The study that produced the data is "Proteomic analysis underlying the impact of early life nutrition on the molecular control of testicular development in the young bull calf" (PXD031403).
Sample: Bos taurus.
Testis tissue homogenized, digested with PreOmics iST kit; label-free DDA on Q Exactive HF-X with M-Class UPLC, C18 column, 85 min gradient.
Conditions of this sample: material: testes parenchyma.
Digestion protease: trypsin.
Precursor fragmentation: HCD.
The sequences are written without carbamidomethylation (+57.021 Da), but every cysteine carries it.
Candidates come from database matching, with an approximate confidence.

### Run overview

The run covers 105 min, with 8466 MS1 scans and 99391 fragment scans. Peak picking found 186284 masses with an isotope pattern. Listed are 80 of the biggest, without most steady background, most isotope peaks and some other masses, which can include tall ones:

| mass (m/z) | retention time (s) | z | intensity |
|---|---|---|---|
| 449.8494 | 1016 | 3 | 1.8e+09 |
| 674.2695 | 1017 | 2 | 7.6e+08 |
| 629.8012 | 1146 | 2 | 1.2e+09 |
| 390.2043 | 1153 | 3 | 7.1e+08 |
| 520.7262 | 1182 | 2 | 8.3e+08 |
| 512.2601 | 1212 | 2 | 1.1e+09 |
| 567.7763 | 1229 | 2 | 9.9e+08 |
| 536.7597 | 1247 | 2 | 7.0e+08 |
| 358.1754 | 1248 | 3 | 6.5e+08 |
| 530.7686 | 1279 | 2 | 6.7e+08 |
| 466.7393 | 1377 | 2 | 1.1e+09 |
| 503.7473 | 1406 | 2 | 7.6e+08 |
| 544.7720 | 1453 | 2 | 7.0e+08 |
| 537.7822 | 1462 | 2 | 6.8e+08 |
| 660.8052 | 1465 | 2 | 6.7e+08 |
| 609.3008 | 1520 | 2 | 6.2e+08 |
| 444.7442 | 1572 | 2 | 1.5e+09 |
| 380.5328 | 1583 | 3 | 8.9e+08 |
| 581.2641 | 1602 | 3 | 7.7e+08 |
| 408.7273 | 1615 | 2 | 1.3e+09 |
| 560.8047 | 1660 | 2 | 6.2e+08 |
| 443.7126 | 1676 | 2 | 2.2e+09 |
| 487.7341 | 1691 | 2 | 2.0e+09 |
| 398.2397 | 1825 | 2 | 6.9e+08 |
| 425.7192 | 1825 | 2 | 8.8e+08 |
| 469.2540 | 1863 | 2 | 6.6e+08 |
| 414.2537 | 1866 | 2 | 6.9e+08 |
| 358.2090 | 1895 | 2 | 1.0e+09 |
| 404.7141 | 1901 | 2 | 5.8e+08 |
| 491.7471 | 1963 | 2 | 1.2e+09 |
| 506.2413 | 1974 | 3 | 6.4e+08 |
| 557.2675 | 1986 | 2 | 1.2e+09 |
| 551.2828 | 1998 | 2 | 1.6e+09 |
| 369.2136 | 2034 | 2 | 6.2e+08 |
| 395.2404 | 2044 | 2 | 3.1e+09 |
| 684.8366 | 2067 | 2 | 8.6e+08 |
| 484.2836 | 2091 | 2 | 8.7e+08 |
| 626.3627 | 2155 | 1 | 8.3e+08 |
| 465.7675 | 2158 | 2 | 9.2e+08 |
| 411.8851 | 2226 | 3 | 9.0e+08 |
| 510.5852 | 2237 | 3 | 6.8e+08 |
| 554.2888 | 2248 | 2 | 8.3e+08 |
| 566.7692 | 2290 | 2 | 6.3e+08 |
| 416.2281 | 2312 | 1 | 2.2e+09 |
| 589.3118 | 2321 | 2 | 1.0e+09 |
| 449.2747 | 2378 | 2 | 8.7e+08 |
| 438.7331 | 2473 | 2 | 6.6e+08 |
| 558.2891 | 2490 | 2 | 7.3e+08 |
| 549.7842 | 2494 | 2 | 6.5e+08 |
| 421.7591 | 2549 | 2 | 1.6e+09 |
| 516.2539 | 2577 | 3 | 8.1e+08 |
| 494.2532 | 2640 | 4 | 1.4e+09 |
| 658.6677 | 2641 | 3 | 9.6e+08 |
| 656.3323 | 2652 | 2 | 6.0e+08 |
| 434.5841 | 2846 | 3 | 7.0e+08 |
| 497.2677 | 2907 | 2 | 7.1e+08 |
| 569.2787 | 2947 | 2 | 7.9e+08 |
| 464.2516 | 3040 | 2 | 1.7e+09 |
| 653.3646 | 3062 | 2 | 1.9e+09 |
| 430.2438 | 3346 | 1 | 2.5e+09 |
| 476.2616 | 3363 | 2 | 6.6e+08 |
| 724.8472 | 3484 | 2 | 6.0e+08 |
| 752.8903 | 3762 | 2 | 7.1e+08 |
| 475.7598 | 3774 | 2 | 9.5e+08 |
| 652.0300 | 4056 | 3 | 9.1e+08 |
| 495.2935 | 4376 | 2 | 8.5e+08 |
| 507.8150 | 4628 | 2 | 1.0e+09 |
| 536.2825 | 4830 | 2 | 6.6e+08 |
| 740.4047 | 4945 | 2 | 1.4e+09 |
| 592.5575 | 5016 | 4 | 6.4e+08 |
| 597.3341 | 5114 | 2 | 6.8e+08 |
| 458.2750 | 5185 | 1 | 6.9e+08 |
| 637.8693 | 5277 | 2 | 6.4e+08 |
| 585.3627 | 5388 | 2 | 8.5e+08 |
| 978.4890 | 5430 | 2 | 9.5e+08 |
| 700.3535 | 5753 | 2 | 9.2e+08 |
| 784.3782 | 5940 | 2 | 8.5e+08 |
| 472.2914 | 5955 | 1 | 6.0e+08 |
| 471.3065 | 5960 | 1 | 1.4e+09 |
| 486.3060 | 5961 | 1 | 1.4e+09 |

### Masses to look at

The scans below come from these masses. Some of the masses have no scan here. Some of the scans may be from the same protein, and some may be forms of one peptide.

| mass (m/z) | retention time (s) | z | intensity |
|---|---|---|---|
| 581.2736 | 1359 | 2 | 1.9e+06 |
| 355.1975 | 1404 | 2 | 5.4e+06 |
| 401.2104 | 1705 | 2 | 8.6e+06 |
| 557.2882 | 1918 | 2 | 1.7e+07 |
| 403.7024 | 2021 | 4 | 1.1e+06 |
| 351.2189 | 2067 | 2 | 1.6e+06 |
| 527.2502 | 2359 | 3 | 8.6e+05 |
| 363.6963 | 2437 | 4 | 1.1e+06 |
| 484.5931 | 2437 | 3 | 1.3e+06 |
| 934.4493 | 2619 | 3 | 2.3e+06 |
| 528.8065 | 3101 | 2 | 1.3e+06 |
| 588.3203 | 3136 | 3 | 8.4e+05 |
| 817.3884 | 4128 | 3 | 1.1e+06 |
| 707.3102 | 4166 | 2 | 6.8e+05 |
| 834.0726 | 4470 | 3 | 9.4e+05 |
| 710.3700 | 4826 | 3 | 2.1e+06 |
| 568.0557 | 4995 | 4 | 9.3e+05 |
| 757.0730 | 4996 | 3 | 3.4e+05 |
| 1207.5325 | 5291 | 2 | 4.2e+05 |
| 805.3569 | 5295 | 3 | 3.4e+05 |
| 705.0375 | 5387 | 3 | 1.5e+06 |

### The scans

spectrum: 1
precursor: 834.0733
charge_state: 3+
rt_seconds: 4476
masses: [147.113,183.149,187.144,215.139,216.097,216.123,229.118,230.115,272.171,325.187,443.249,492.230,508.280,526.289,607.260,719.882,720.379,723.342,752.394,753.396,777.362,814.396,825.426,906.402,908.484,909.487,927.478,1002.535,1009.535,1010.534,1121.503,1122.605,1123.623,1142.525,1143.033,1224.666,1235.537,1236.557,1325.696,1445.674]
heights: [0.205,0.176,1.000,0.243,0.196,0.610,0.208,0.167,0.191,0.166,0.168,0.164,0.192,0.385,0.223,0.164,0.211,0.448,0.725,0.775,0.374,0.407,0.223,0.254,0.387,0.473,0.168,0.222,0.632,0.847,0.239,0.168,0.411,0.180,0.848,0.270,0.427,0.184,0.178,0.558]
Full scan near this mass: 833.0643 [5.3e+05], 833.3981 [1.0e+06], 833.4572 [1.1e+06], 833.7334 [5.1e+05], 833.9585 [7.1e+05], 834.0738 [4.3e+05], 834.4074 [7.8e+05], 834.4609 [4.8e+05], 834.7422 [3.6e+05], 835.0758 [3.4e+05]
Matched peaks:
- y1+, 147.113
- b2+, 230.115
- int PLN, 325.187
- y4+, 492.230
- y5+, 607.260
- y13++, 723.342
- y7+, 777.362
- b8+, 814.396
- y8+, 906.402
- b9+, 927.478
- y10+, 1121.503
- y11+, 1235.537
- y13+, 1445.674
Leading candidate: TQDGVALEIQPLNSQEGIDSEEK
ID confidence: firm
Could also be: none
From: Plasma membrane calcium-transporting ATPase 4 (ATP2B4, D3K0R6)

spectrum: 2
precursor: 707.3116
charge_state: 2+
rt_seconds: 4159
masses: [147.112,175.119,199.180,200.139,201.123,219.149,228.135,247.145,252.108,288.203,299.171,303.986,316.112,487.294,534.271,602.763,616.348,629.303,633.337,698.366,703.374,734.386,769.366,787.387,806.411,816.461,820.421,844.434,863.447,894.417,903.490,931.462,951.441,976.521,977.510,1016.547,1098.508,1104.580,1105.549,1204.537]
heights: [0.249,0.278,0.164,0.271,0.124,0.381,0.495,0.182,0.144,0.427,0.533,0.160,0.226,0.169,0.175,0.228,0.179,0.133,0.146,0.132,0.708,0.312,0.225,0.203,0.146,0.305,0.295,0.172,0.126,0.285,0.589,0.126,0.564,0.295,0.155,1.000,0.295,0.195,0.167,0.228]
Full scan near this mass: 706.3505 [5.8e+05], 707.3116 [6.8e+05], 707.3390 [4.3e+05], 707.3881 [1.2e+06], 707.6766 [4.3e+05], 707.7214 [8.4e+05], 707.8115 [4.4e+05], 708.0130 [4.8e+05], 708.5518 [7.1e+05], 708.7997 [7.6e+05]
Matched peaks:
- y1+, 175.119
- y2+, 288.203
- b3+, 316.112
- y4+, 534.271
- y5+, 633.337
- y6+, 734.386
- y7+, 894.417
- y8+, 951.441
- y9+, 1098.508
Leading candidate: EGEFGCTVMDLR
ID confidence: firm
Could also be: none
From: Plasma membrane calcium-transporting ATPase 4 (ATP2B4, D3K0R6)
Looks chimeric with: ILEAHQNVAQLSLSEAQLR [z=3] - y6+ 703.374, b7+ 806.411, y7+ 816.461, y8+ 903.490, b9+ 976.521, b10+ 1104.580

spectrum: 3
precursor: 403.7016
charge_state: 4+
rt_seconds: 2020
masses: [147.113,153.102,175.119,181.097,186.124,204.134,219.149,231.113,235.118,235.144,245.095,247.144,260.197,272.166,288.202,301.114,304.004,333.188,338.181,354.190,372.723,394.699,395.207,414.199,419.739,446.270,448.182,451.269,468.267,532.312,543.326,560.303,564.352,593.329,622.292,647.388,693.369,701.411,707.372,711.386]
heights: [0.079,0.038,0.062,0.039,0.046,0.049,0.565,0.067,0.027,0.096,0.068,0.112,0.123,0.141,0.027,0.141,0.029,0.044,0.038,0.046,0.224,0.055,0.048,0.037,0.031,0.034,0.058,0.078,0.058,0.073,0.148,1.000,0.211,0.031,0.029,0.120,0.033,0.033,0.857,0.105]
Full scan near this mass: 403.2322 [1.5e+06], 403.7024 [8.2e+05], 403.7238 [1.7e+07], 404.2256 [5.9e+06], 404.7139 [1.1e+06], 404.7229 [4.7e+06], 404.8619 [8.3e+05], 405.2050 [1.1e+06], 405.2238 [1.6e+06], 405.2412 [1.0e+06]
Matched peaks:
- y1+, 175.119
- y2+, 338.181
- y6++, 419.739
- y3+, 451.269
- y7++, 468.267
- y4+, 564.352
- y5+, 701.411
Leading candidate: ASSSAGTDPHHLLYR
ID confidence: good
Could also be: none
From: Chondroitin sulfate proteoglycan 4 (CSPG4, F1MY84)

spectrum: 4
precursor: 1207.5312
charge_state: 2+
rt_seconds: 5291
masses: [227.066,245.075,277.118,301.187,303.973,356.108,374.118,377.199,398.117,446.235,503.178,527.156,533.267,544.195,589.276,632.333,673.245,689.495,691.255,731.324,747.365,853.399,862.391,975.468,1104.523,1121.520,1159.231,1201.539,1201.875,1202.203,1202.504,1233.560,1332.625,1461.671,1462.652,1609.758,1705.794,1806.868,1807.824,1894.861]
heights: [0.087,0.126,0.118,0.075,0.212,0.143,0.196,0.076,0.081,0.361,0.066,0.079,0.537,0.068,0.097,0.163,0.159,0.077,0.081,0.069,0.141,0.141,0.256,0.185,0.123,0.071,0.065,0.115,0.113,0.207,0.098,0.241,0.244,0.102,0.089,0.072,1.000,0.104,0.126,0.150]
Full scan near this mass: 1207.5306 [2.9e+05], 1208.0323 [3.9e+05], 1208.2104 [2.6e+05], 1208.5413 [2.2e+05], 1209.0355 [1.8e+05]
Matched peaks:
- b2-H2O+, 227.066
- b2+, 245.075
- int EF, 277.118
- b3-H2O+, 356.108
- b3+, 374.118
- y4+, 446.235
- b4-H2O+, 503.178
- y5+, 533.267
- y6+, 632.333
- b6-H2O+, 691.255
- int PFEVEE, 731.324
- y7+, 747.365
- y15++, 853.399
- y8+, 862.391
- y9+, 975.468
- y10+, 1104.523
- y11+, 1233.560
- y12+, 1332.625
- y13+, 1461.671
- y15+, 1705.794
Leading candidate: EDEFSTPFEVEEIDDVSPSSR
ID confidence: firm
Could also be: none
From: Synemin (SYNM, E1BIS6)

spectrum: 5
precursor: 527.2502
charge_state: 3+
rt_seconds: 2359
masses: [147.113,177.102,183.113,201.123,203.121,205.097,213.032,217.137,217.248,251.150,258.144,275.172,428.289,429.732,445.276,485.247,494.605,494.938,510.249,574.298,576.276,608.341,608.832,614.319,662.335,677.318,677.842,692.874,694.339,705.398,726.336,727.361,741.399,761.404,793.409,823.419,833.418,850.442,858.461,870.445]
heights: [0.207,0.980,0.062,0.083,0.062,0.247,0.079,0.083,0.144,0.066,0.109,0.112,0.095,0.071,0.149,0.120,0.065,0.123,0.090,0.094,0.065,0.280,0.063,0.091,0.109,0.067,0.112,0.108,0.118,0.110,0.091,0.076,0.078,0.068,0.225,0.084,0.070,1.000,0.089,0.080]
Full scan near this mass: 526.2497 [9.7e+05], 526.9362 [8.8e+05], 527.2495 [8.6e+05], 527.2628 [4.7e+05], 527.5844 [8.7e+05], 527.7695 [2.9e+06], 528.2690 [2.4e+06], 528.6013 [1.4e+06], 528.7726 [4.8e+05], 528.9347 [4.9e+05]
Matched peaks:
- y1+, 147.113
- y13-CH4SO++, 694.339
- y13++, 726.336
- y8+, 870.445
Leading candidate: GACANHVSTM[Oxidation]AGFLK
ID confidence: tentative
Could also be: none
From: Drebrin-like protein (DBNL, A6H7G2), if the peptide is right

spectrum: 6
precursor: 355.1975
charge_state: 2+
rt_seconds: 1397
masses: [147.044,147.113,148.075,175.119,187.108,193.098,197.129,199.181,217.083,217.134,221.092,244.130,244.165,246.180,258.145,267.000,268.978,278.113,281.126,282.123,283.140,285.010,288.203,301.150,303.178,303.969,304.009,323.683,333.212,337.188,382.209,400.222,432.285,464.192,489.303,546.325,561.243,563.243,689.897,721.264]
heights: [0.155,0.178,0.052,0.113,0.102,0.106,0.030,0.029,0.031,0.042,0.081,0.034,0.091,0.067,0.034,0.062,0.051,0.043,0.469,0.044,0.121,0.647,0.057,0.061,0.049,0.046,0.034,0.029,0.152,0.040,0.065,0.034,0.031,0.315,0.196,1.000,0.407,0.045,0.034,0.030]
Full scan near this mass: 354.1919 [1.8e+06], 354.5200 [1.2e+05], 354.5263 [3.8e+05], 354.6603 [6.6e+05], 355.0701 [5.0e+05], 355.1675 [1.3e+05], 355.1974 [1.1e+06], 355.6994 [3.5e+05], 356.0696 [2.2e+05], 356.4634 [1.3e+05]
Matched peaks:
- y1+, 147.113
- a2+, 193.098
- b2+, 221.092
- int GVS, 244.130
- y2+, 246.180
- b3+, 278.113
- int GGVS, 301.150
- y3+, 333.212
- y4+, 432.285
- y5+, 489.303
- y6+, 546.325
Leading candidate: YGGVSVK
ID confidence: firm
Could also be: none
From: Receptor-type tyrosine-protein phosphatase C (PTPRC, A0AAA9S9Q3)

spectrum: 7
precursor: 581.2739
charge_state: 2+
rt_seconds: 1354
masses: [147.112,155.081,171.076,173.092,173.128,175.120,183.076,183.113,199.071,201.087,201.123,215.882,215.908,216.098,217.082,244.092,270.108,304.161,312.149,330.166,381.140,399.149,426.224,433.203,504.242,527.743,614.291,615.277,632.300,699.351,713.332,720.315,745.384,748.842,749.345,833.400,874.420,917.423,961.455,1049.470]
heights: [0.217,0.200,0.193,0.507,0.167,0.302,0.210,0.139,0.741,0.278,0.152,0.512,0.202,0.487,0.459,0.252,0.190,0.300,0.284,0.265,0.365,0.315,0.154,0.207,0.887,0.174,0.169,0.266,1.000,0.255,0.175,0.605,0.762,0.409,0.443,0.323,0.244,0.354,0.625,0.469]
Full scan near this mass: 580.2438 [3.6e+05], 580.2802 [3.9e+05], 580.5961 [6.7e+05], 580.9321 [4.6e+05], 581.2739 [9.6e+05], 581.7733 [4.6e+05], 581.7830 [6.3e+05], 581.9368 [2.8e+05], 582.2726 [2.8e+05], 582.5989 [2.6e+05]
Matched peaks:
- a2+, 173.092
- y1+, 175.120
- b2-H2O+, 183.076
- int SE-H2O, 199.071
- b2+, 201.087
- int SE, 217.082
- b3-H2O+, 270.108
- y2+, 304.161
- b4-H2O+, 399.149
- y3+, 433.203
- y4+, 504.242
- y5-H2O+, 614.291
- y5-NH3+, 615.277
- y5+, 632.300
- y6+, 745.384
- y7+, 874.420
- y8+, 961.455
Leading candidate: EASELQAEER
ID confidence: firm
Could also be: none
From: Synemin (SYNM, E1BIS6)
Looks chimeric with: ISELSEDNQK [z=2] - y1+ 147.112, b2+ 201.123, b3+ 330.166, y6+ 720.315, y7+ 833.400, y9+ 1049.470

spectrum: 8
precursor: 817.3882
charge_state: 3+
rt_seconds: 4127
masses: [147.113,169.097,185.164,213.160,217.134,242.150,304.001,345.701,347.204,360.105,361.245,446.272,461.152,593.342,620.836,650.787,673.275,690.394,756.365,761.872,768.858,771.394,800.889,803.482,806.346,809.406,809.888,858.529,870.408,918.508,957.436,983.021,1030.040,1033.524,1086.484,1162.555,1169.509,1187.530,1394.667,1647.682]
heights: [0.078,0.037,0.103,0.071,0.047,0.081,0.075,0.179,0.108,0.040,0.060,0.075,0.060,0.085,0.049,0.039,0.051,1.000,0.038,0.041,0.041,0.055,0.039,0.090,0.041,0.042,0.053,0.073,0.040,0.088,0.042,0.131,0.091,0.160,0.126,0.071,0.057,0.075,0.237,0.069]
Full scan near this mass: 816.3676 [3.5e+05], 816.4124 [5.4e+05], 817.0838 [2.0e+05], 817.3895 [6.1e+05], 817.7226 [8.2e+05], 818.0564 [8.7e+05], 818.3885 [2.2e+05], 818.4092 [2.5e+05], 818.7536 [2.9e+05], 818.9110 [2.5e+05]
Matched peaks:
- a2+, 185.164
- b2+, 213.160
- y6++, 345.701
- y3+, 347.204
- int EDD, 360.105
- y4+, 446.272
- int TEDD, 461.152
- y5+, 593.342
- y6+, 690.394
- b6+, 756.365
- y7+, 803.482
- b7+, 870.408
- y8+, 918.508
- b8+, 957.436
- y9+, 1033.524
- b9+, 1086.484
- y10+, 1162.555
- b10-H2O+, 1169.509
- b10+, 1187.530
- b14+, 1647.682
Leading candidate: LVYQHDNSETTEDDIPFVATR
ID confidence: firm
Could also be: none
From: Chondroitin sulfate proteoglycan 4 (CSPG4, F1MY84)

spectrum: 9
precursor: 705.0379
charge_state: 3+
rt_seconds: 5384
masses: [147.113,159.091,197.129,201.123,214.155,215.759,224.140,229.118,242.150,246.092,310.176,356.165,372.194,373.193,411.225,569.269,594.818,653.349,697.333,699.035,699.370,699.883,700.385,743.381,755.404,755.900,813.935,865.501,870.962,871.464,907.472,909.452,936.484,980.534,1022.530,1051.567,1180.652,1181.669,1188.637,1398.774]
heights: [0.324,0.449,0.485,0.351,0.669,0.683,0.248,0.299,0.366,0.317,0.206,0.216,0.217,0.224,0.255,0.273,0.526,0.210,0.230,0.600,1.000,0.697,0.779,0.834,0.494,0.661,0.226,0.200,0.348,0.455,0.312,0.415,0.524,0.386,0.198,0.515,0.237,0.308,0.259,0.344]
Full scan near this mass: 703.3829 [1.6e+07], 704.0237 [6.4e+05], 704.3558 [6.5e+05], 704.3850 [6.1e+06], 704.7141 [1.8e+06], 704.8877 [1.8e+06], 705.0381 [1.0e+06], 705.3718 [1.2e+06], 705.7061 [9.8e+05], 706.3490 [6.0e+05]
Matched peaks:
- y1+, 147.113
- int VE-CO, 201.123
- a2+, 214.155
- b2-H2O+, 224.140
- int VE, 229.118
- b2+, 242.150
- int MN, 246.092
- y2+, 310.176
- b3-NH3+, 356.165
- b3+, 373.193
- y3+, 411.225
- b5-NH3+, 569.269
- y10++, 594.818
- y5+, 653.349
- b6-H2O+, 697.333
- parent-H2O+++, 699.035
- parent-NH3+++, 699.370
- y12++, 699.883
- y12++ isotope, 700.385
- y13-H2O++, 755.404
- y13-NH3++, 755.900
- y14++, 813.935
- y7+, 865.501
- y15++, 870.962
- y15++ isotope, 871.464
- b8-H2O+, 907.472
- y16++, 936.484
- y8+, 980.534
- y9+, 1051.567
- y10+, 1188.637
- y12+, 1398.774
Leading candidate: QLMNVEPIHADVLLETYK
ID confidence: firm
Could also be: none
From: Receptor-type tyrosine-protein phosphatase C (PTPRC, A0AAA9S9Q3)

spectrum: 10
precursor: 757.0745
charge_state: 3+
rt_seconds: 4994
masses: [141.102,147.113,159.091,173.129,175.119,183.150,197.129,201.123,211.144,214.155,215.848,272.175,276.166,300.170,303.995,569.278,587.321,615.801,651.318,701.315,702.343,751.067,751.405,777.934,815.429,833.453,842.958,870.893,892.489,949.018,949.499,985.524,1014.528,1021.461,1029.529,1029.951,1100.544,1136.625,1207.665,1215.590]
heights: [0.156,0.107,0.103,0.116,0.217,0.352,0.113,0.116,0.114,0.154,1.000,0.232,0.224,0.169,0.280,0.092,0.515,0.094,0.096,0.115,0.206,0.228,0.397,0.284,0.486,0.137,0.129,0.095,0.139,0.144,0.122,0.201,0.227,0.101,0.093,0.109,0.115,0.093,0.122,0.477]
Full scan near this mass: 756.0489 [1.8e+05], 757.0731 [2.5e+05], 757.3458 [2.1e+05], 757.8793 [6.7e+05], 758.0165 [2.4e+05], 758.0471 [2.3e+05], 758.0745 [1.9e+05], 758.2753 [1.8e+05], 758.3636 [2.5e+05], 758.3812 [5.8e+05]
Compared with scan 9, this peptide measures about 156.11 Da heavier. Moved by the same mass, divided by the ion's charge: scan 9's y8+ to 1136.625 (y9+ here), y9+ to 1207.665 (y10+ here), y12++ to 777.934 (y13++ here), y15++ to 949.018 (y16++ here), y16++ to 1014.528 (y17++ here).
Matched peaks:
- y1+, 175.119
- a2+, 214.155
- b5-NH3+, 569.278
- b11-H2O++, 615.801
- parent-H2O+++, 751.067
- parent-H2O+++ isotope, 751.405
- y13++, 777.934
- y14-H2O++, 833.453
- y16++, 949.018
- y17++, 1014.528
- y9+, 1136.625
- y10+, 1207.665
Leading candidate: QLMNVEPIHADVLLETYKR
ID confidence: good
Could also be: none
From: Receptor-type tyrosine-protein phosphatase C (PTPRC, A0AAA9S9Q3)

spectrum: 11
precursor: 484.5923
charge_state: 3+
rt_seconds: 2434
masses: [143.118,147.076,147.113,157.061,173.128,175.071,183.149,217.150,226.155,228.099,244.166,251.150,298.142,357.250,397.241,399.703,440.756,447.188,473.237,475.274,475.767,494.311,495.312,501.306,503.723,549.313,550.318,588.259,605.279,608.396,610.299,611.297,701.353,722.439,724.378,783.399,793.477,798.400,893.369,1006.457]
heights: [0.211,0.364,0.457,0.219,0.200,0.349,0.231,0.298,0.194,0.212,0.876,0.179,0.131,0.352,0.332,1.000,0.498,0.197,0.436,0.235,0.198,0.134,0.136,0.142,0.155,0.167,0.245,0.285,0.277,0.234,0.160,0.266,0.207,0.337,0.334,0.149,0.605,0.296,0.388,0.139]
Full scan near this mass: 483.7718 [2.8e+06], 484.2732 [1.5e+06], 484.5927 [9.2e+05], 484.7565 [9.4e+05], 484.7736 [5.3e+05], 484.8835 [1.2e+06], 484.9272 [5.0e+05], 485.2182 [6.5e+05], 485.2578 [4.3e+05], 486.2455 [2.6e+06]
Matched peaks:
- y1+, 147.113
- b4++, 228.099
- y5+, 501.306
Leading candidate: TSEHIVFHGPISK
ID confidence: good
Could also be: none
From: Synemin (SYNM, E1BIS6)

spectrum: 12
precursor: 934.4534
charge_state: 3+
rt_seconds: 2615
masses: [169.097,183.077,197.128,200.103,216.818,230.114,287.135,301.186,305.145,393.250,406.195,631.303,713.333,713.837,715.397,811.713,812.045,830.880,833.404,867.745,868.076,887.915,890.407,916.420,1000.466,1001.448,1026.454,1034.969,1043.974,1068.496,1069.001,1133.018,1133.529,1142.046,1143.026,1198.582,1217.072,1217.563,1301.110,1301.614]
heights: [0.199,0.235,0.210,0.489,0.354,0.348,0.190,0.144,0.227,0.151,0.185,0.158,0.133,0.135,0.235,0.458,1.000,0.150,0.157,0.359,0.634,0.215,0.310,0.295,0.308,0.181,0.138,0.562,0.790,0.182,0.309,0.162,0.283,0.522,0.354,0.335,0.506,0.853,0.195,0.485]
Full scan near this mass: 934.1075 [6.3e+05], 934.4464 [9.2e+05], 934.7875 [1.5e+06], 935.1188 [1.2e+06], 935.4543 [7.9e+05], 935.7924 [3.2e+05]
Matched peaks:
- b2-H2O+, 183.077
- a3+, 230.114
- y3-H2O+, 287.135
- y3+, 305.145
- y4+, 406.195
- y7+, 715.397
- b18++, 830.880
- b19++, 887.915
- b20++, 916.420
- b22++, 1000.466
- b23-H2O++, 1034.969
- b23++, 1043.974
- b25-H2O++, 1133.018
- b25-NH3++, 1133.529
- b25++, 1142.046
- b26++, 1198.582
- y28++, 1301.110
- y28++ isotope, 1301.614
Leading candidate: EAGGAKPTEGAEGPEHAANGPASPVLTQSA
ID confidence: good
Could also be: none
From: Receptor-type tyrosine-protein phosphatase C (PTPRC, A0AAA9S9Q3)

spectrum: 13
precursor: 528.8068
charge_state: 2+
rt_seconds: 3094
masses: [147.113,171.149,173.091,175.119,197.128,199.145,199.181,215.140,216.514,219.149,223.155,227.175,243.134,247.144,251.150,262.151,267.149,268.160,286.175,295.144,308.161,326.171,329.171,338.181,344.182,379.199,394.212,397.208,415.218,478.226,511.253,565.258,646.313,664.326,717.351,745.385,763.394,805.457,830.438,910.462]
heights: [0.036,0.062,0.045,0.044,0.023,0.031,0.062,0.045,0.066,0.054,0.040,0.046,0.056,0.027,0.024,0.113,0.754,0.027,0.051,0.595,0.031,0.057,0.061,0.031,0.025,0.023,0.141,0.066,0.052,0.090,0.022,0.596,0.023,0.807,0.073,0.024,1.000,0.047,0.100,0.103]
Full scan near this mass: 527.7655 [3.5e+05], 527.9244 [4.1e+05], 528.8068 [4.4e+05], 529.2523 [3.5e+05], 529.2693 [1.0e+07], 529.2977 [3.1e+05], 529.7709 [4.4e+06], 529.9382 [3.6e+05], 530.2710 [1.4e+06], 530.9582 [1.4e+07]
Matched peaks:
- y1+, 175.119
- a2+, 199.181
- b2+, 227.175
- y6+, 717.351
- y7+, 830.438
Leading candidate: LLLGQEEVR
ID confidence: fair
Could also be: IILEIDNAR - speculative
From: Chondroitin sulfate proteoglycan 4 (CSPG4, F1MY84), if the peptide is right
Looks chimeric with: FFVVSSESR [z=2] - y2+ 262.151, b2+ 295.144, b3+ 394.212, y4+ 478.226, y5+ 565.258, y6+ 664.326, y7+ 763.394, y8+ 910.462

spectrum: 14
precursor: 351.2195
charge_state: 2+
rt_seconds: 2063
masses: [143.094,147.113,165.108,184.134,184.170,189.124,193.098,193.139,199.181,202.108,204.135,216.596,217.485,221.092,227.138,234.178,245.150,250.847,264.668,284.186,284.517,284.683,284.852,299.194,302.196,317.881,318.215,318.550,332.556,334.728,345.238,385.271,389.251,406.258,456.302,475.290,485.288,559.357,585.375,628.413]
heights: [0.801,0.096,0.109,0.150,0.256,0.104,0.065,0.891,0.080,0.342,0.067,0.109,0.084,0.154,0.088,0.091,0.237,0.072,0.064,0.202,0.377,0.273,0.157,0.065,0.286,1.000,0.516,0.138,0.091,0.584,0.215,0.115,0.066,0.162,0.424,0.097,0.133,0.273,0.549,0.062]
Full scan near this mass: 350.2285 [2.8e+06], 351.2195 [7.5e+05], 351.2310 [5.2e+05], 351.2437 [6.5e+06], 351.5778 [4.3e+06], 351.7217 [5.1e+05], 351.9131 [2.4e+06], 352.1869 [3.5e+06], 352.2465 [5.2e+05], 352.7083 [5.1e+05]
Matched peaks:
- y3+, 389.251
- y5+, 559.357
Leading candidate: AAGLTLR
ID confidence: good
Could also be: none
From: Synemin (SYNM, E1BIS6)

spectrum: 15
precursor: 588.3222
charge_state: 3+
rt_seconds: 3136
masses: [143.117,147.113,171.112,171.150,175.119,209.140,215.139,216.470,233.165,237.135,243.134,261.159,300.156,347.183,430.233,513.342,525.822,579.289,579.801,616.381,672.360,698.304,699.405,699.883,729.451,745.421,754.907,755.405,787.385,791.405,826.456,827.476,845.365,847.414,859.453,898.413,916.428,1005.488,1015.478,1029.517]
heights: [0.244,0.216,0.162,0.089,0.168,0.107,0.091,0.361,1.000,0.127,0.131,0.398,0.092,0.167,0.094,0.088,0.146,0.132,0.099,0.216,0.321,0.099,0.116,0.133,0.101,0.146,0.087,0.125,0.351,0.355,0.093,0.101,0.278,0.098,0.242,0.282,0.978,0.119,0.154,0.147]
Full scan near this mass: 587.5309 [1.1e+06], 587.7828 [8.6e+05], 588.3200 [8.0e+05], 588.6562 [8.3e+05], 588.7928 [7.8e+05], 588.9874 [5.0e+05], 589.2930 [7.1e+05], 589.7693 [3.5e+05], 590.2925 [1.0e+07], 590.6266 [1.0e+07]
Matched peaks:
- y1+, 147.113
- a2+, 209.140
- b2+, 237.135
- b3-H2O+, 347.183
- y7++, 430.233
- y5+, 616.381
- y12++, 699.883
- y6+, 745.421
- y13-H2O++, 754.907
- y13-NH3++, 755.405
- b7+, 791.405
Leading candidate: HVQPTLDLNEAELRK
ID confidence: firm
Could also be: none
From: Chondroitin sulfate proteoglycan 4 (CSPG4, F1MY84)
Looks chimeric with: FLEDGPELEK [z=2] - b2+ 261.159, y6+ 672.360, y7+ 787.385, y8+ 916.428, y9+ 1029.517

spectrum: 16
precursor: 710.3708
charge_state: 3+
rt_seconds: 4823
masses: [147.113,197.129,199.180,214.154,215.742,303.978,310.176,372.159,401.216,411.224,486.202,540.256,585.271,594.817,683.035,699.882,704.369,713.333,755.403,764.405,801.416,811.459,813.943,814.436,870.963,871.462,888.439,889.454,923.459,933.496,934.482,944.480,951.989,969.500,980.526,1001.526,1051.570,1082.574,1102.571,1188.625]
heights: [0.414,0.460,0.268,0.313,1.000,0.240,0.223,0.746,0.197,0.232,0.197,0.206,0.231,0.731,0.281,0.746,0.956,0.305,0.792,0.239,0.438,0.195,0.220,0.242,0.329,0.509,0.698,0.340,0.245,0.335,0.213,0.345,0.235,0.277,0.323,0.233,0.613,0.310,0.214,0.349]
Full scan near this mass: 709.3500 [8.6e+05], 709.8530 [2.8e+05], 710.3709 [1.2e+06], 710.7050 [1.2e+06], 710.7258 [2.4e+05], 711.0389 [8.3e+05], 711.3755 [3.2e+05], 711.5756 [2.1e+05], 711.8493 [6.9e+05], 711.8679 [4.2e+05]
Relative to scan 9, this peptide measures about 16.00 Da heavier. Recurring here: scan 9's y3+, y8+, y9+, y10+, y10++, y12++, y14++ and y15++. Shifted by that mass, divided by the ion's charge: scan 9's y16++ to 944.480.
Matched peaks:
- y1+, 147.113
- a2+, 214.154
- y2+, 310.176
- b3-NH3+, 372.159
- y3+, 411.224
- b4-NH3+, 486.202
- b5-NH3+, 585.271
- y10++, 594.817
- y12++, 699.882
- parent-H2O+++, 704.369
- b6-H2O+, 713.333
- y13-H2O++, 755.403
- y13++, 764.405
- y14++, 813.943
- y15++, 870.963
- y15++ isotope, 871.462
- b8-H2O+, 923.459
- y16++, 944.480
- y8+, 980.526
- y9+, 1051.570
- y10+, 1188.625
Leading candidate: QLM[Oxidation]NVEPIHADVLLETYK
ID confidence: firm
Could also be: none
From: Receptor-type tyrosine-protein phosphatase C (PTPRC, A0AAA9S9Q3)
Looks chimeric with: GLFTISPETGEIR [z=2] - y7+ 801.416, y8+ 888.439, y9+ 1001.526, y10+ 1102.571

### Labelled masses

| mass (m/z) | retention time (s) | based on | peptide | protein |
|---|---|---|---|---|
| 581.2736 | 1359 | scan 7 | EASELQAEER | SYNM |
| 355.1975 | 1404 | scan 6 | YGGVSVK | PTPRC |
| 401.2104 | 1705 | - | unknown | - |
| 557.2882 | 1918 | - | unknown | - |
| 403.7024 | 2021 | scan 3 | ASSSAGTDPHHLLYR | CSPG4 |
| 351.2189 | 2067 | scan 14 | AAGLTLR | SYNM |
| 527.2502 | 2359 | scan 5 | GACANHVSTM[Oxidation]AGFLK (uncertain) | DBNL, if the peptide is right |
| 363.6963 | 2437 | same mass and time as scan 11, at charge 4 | TSEHIVFHGPISK | SYNM |
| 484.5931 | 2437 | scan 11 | TSEHIVFHGPISK | SYNM |
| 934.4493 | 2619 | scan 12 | EAGGAKPTEGAEGPEHAANGPASPVLTQSA | PTPRC |
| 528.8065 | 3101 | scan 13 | LLLGQEEVR (uncertain) | CSPG4, if the peptide is right |
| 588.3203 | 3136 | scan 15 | HVQPTLDLNEAELRK | CSPG4 |
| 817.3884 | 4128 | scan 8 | LVYQHDNSETTEDDIPFVATR | CSPG4 |
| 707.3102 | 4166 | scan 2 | EGEFGCTVMDLR | ATP2B4 |
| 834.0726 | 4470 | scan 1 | TQDGVALEIQPLNSQEGIDSEEK | ATP2B4 |
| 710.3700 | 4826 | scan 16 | QLM[Oxidation]NVEPIHADVLLETYK | PTPRC |
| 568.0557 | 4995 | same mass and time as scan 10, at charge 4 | QLMNVEPIHADVLLETYKR | PTPRC |
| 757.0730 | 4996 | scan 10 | QLMNVEPIHADVLLETYKR | PTPRC |
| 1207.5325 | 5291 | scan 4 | EDEFSTPFEVEEIDDVSPSSR | SYNM |
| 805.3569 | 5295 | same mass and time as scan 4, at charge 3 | EDEFSTPFEVEEIDDVSPSSR | SYNM |
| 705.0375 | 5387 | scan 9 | QLMNVEPIHADVLLETYK | PTPRC |

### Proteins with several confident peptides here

- Scans 1 and 2: 2 peptides of Plasma membrane calcium-transporting ATPase 4 (ATP2B4, D3K0R6). These scans cover residues 19-30 and 315-337 of its 1207 residues.
- Scans 3, 8 and 15: 3 peptides of Chondroitin sulfate proteoglycan 4 (CSPG4, F1MY84). These scans cover residues 448-462, 967-987 and 1604-1618 of its 2319 residues. Scan 13 may belong here too.
- Scans 4, 7, 11 and 14: 4 peptides of Synemin (SYNM, E1BIS6). These scans cover residues 236-242, 337-346, 828-848 and 1462-1474 of its 1624 residues.
- Scans 6, 9, 10, 12 and 16: 4 peptides of Receptor-type tyrosine-protein phosphatase C (PTPRC, A0AAA9S9Q3). These scans cover residues 258-264, 655-673 and 1305-1334 of its 1334 residues.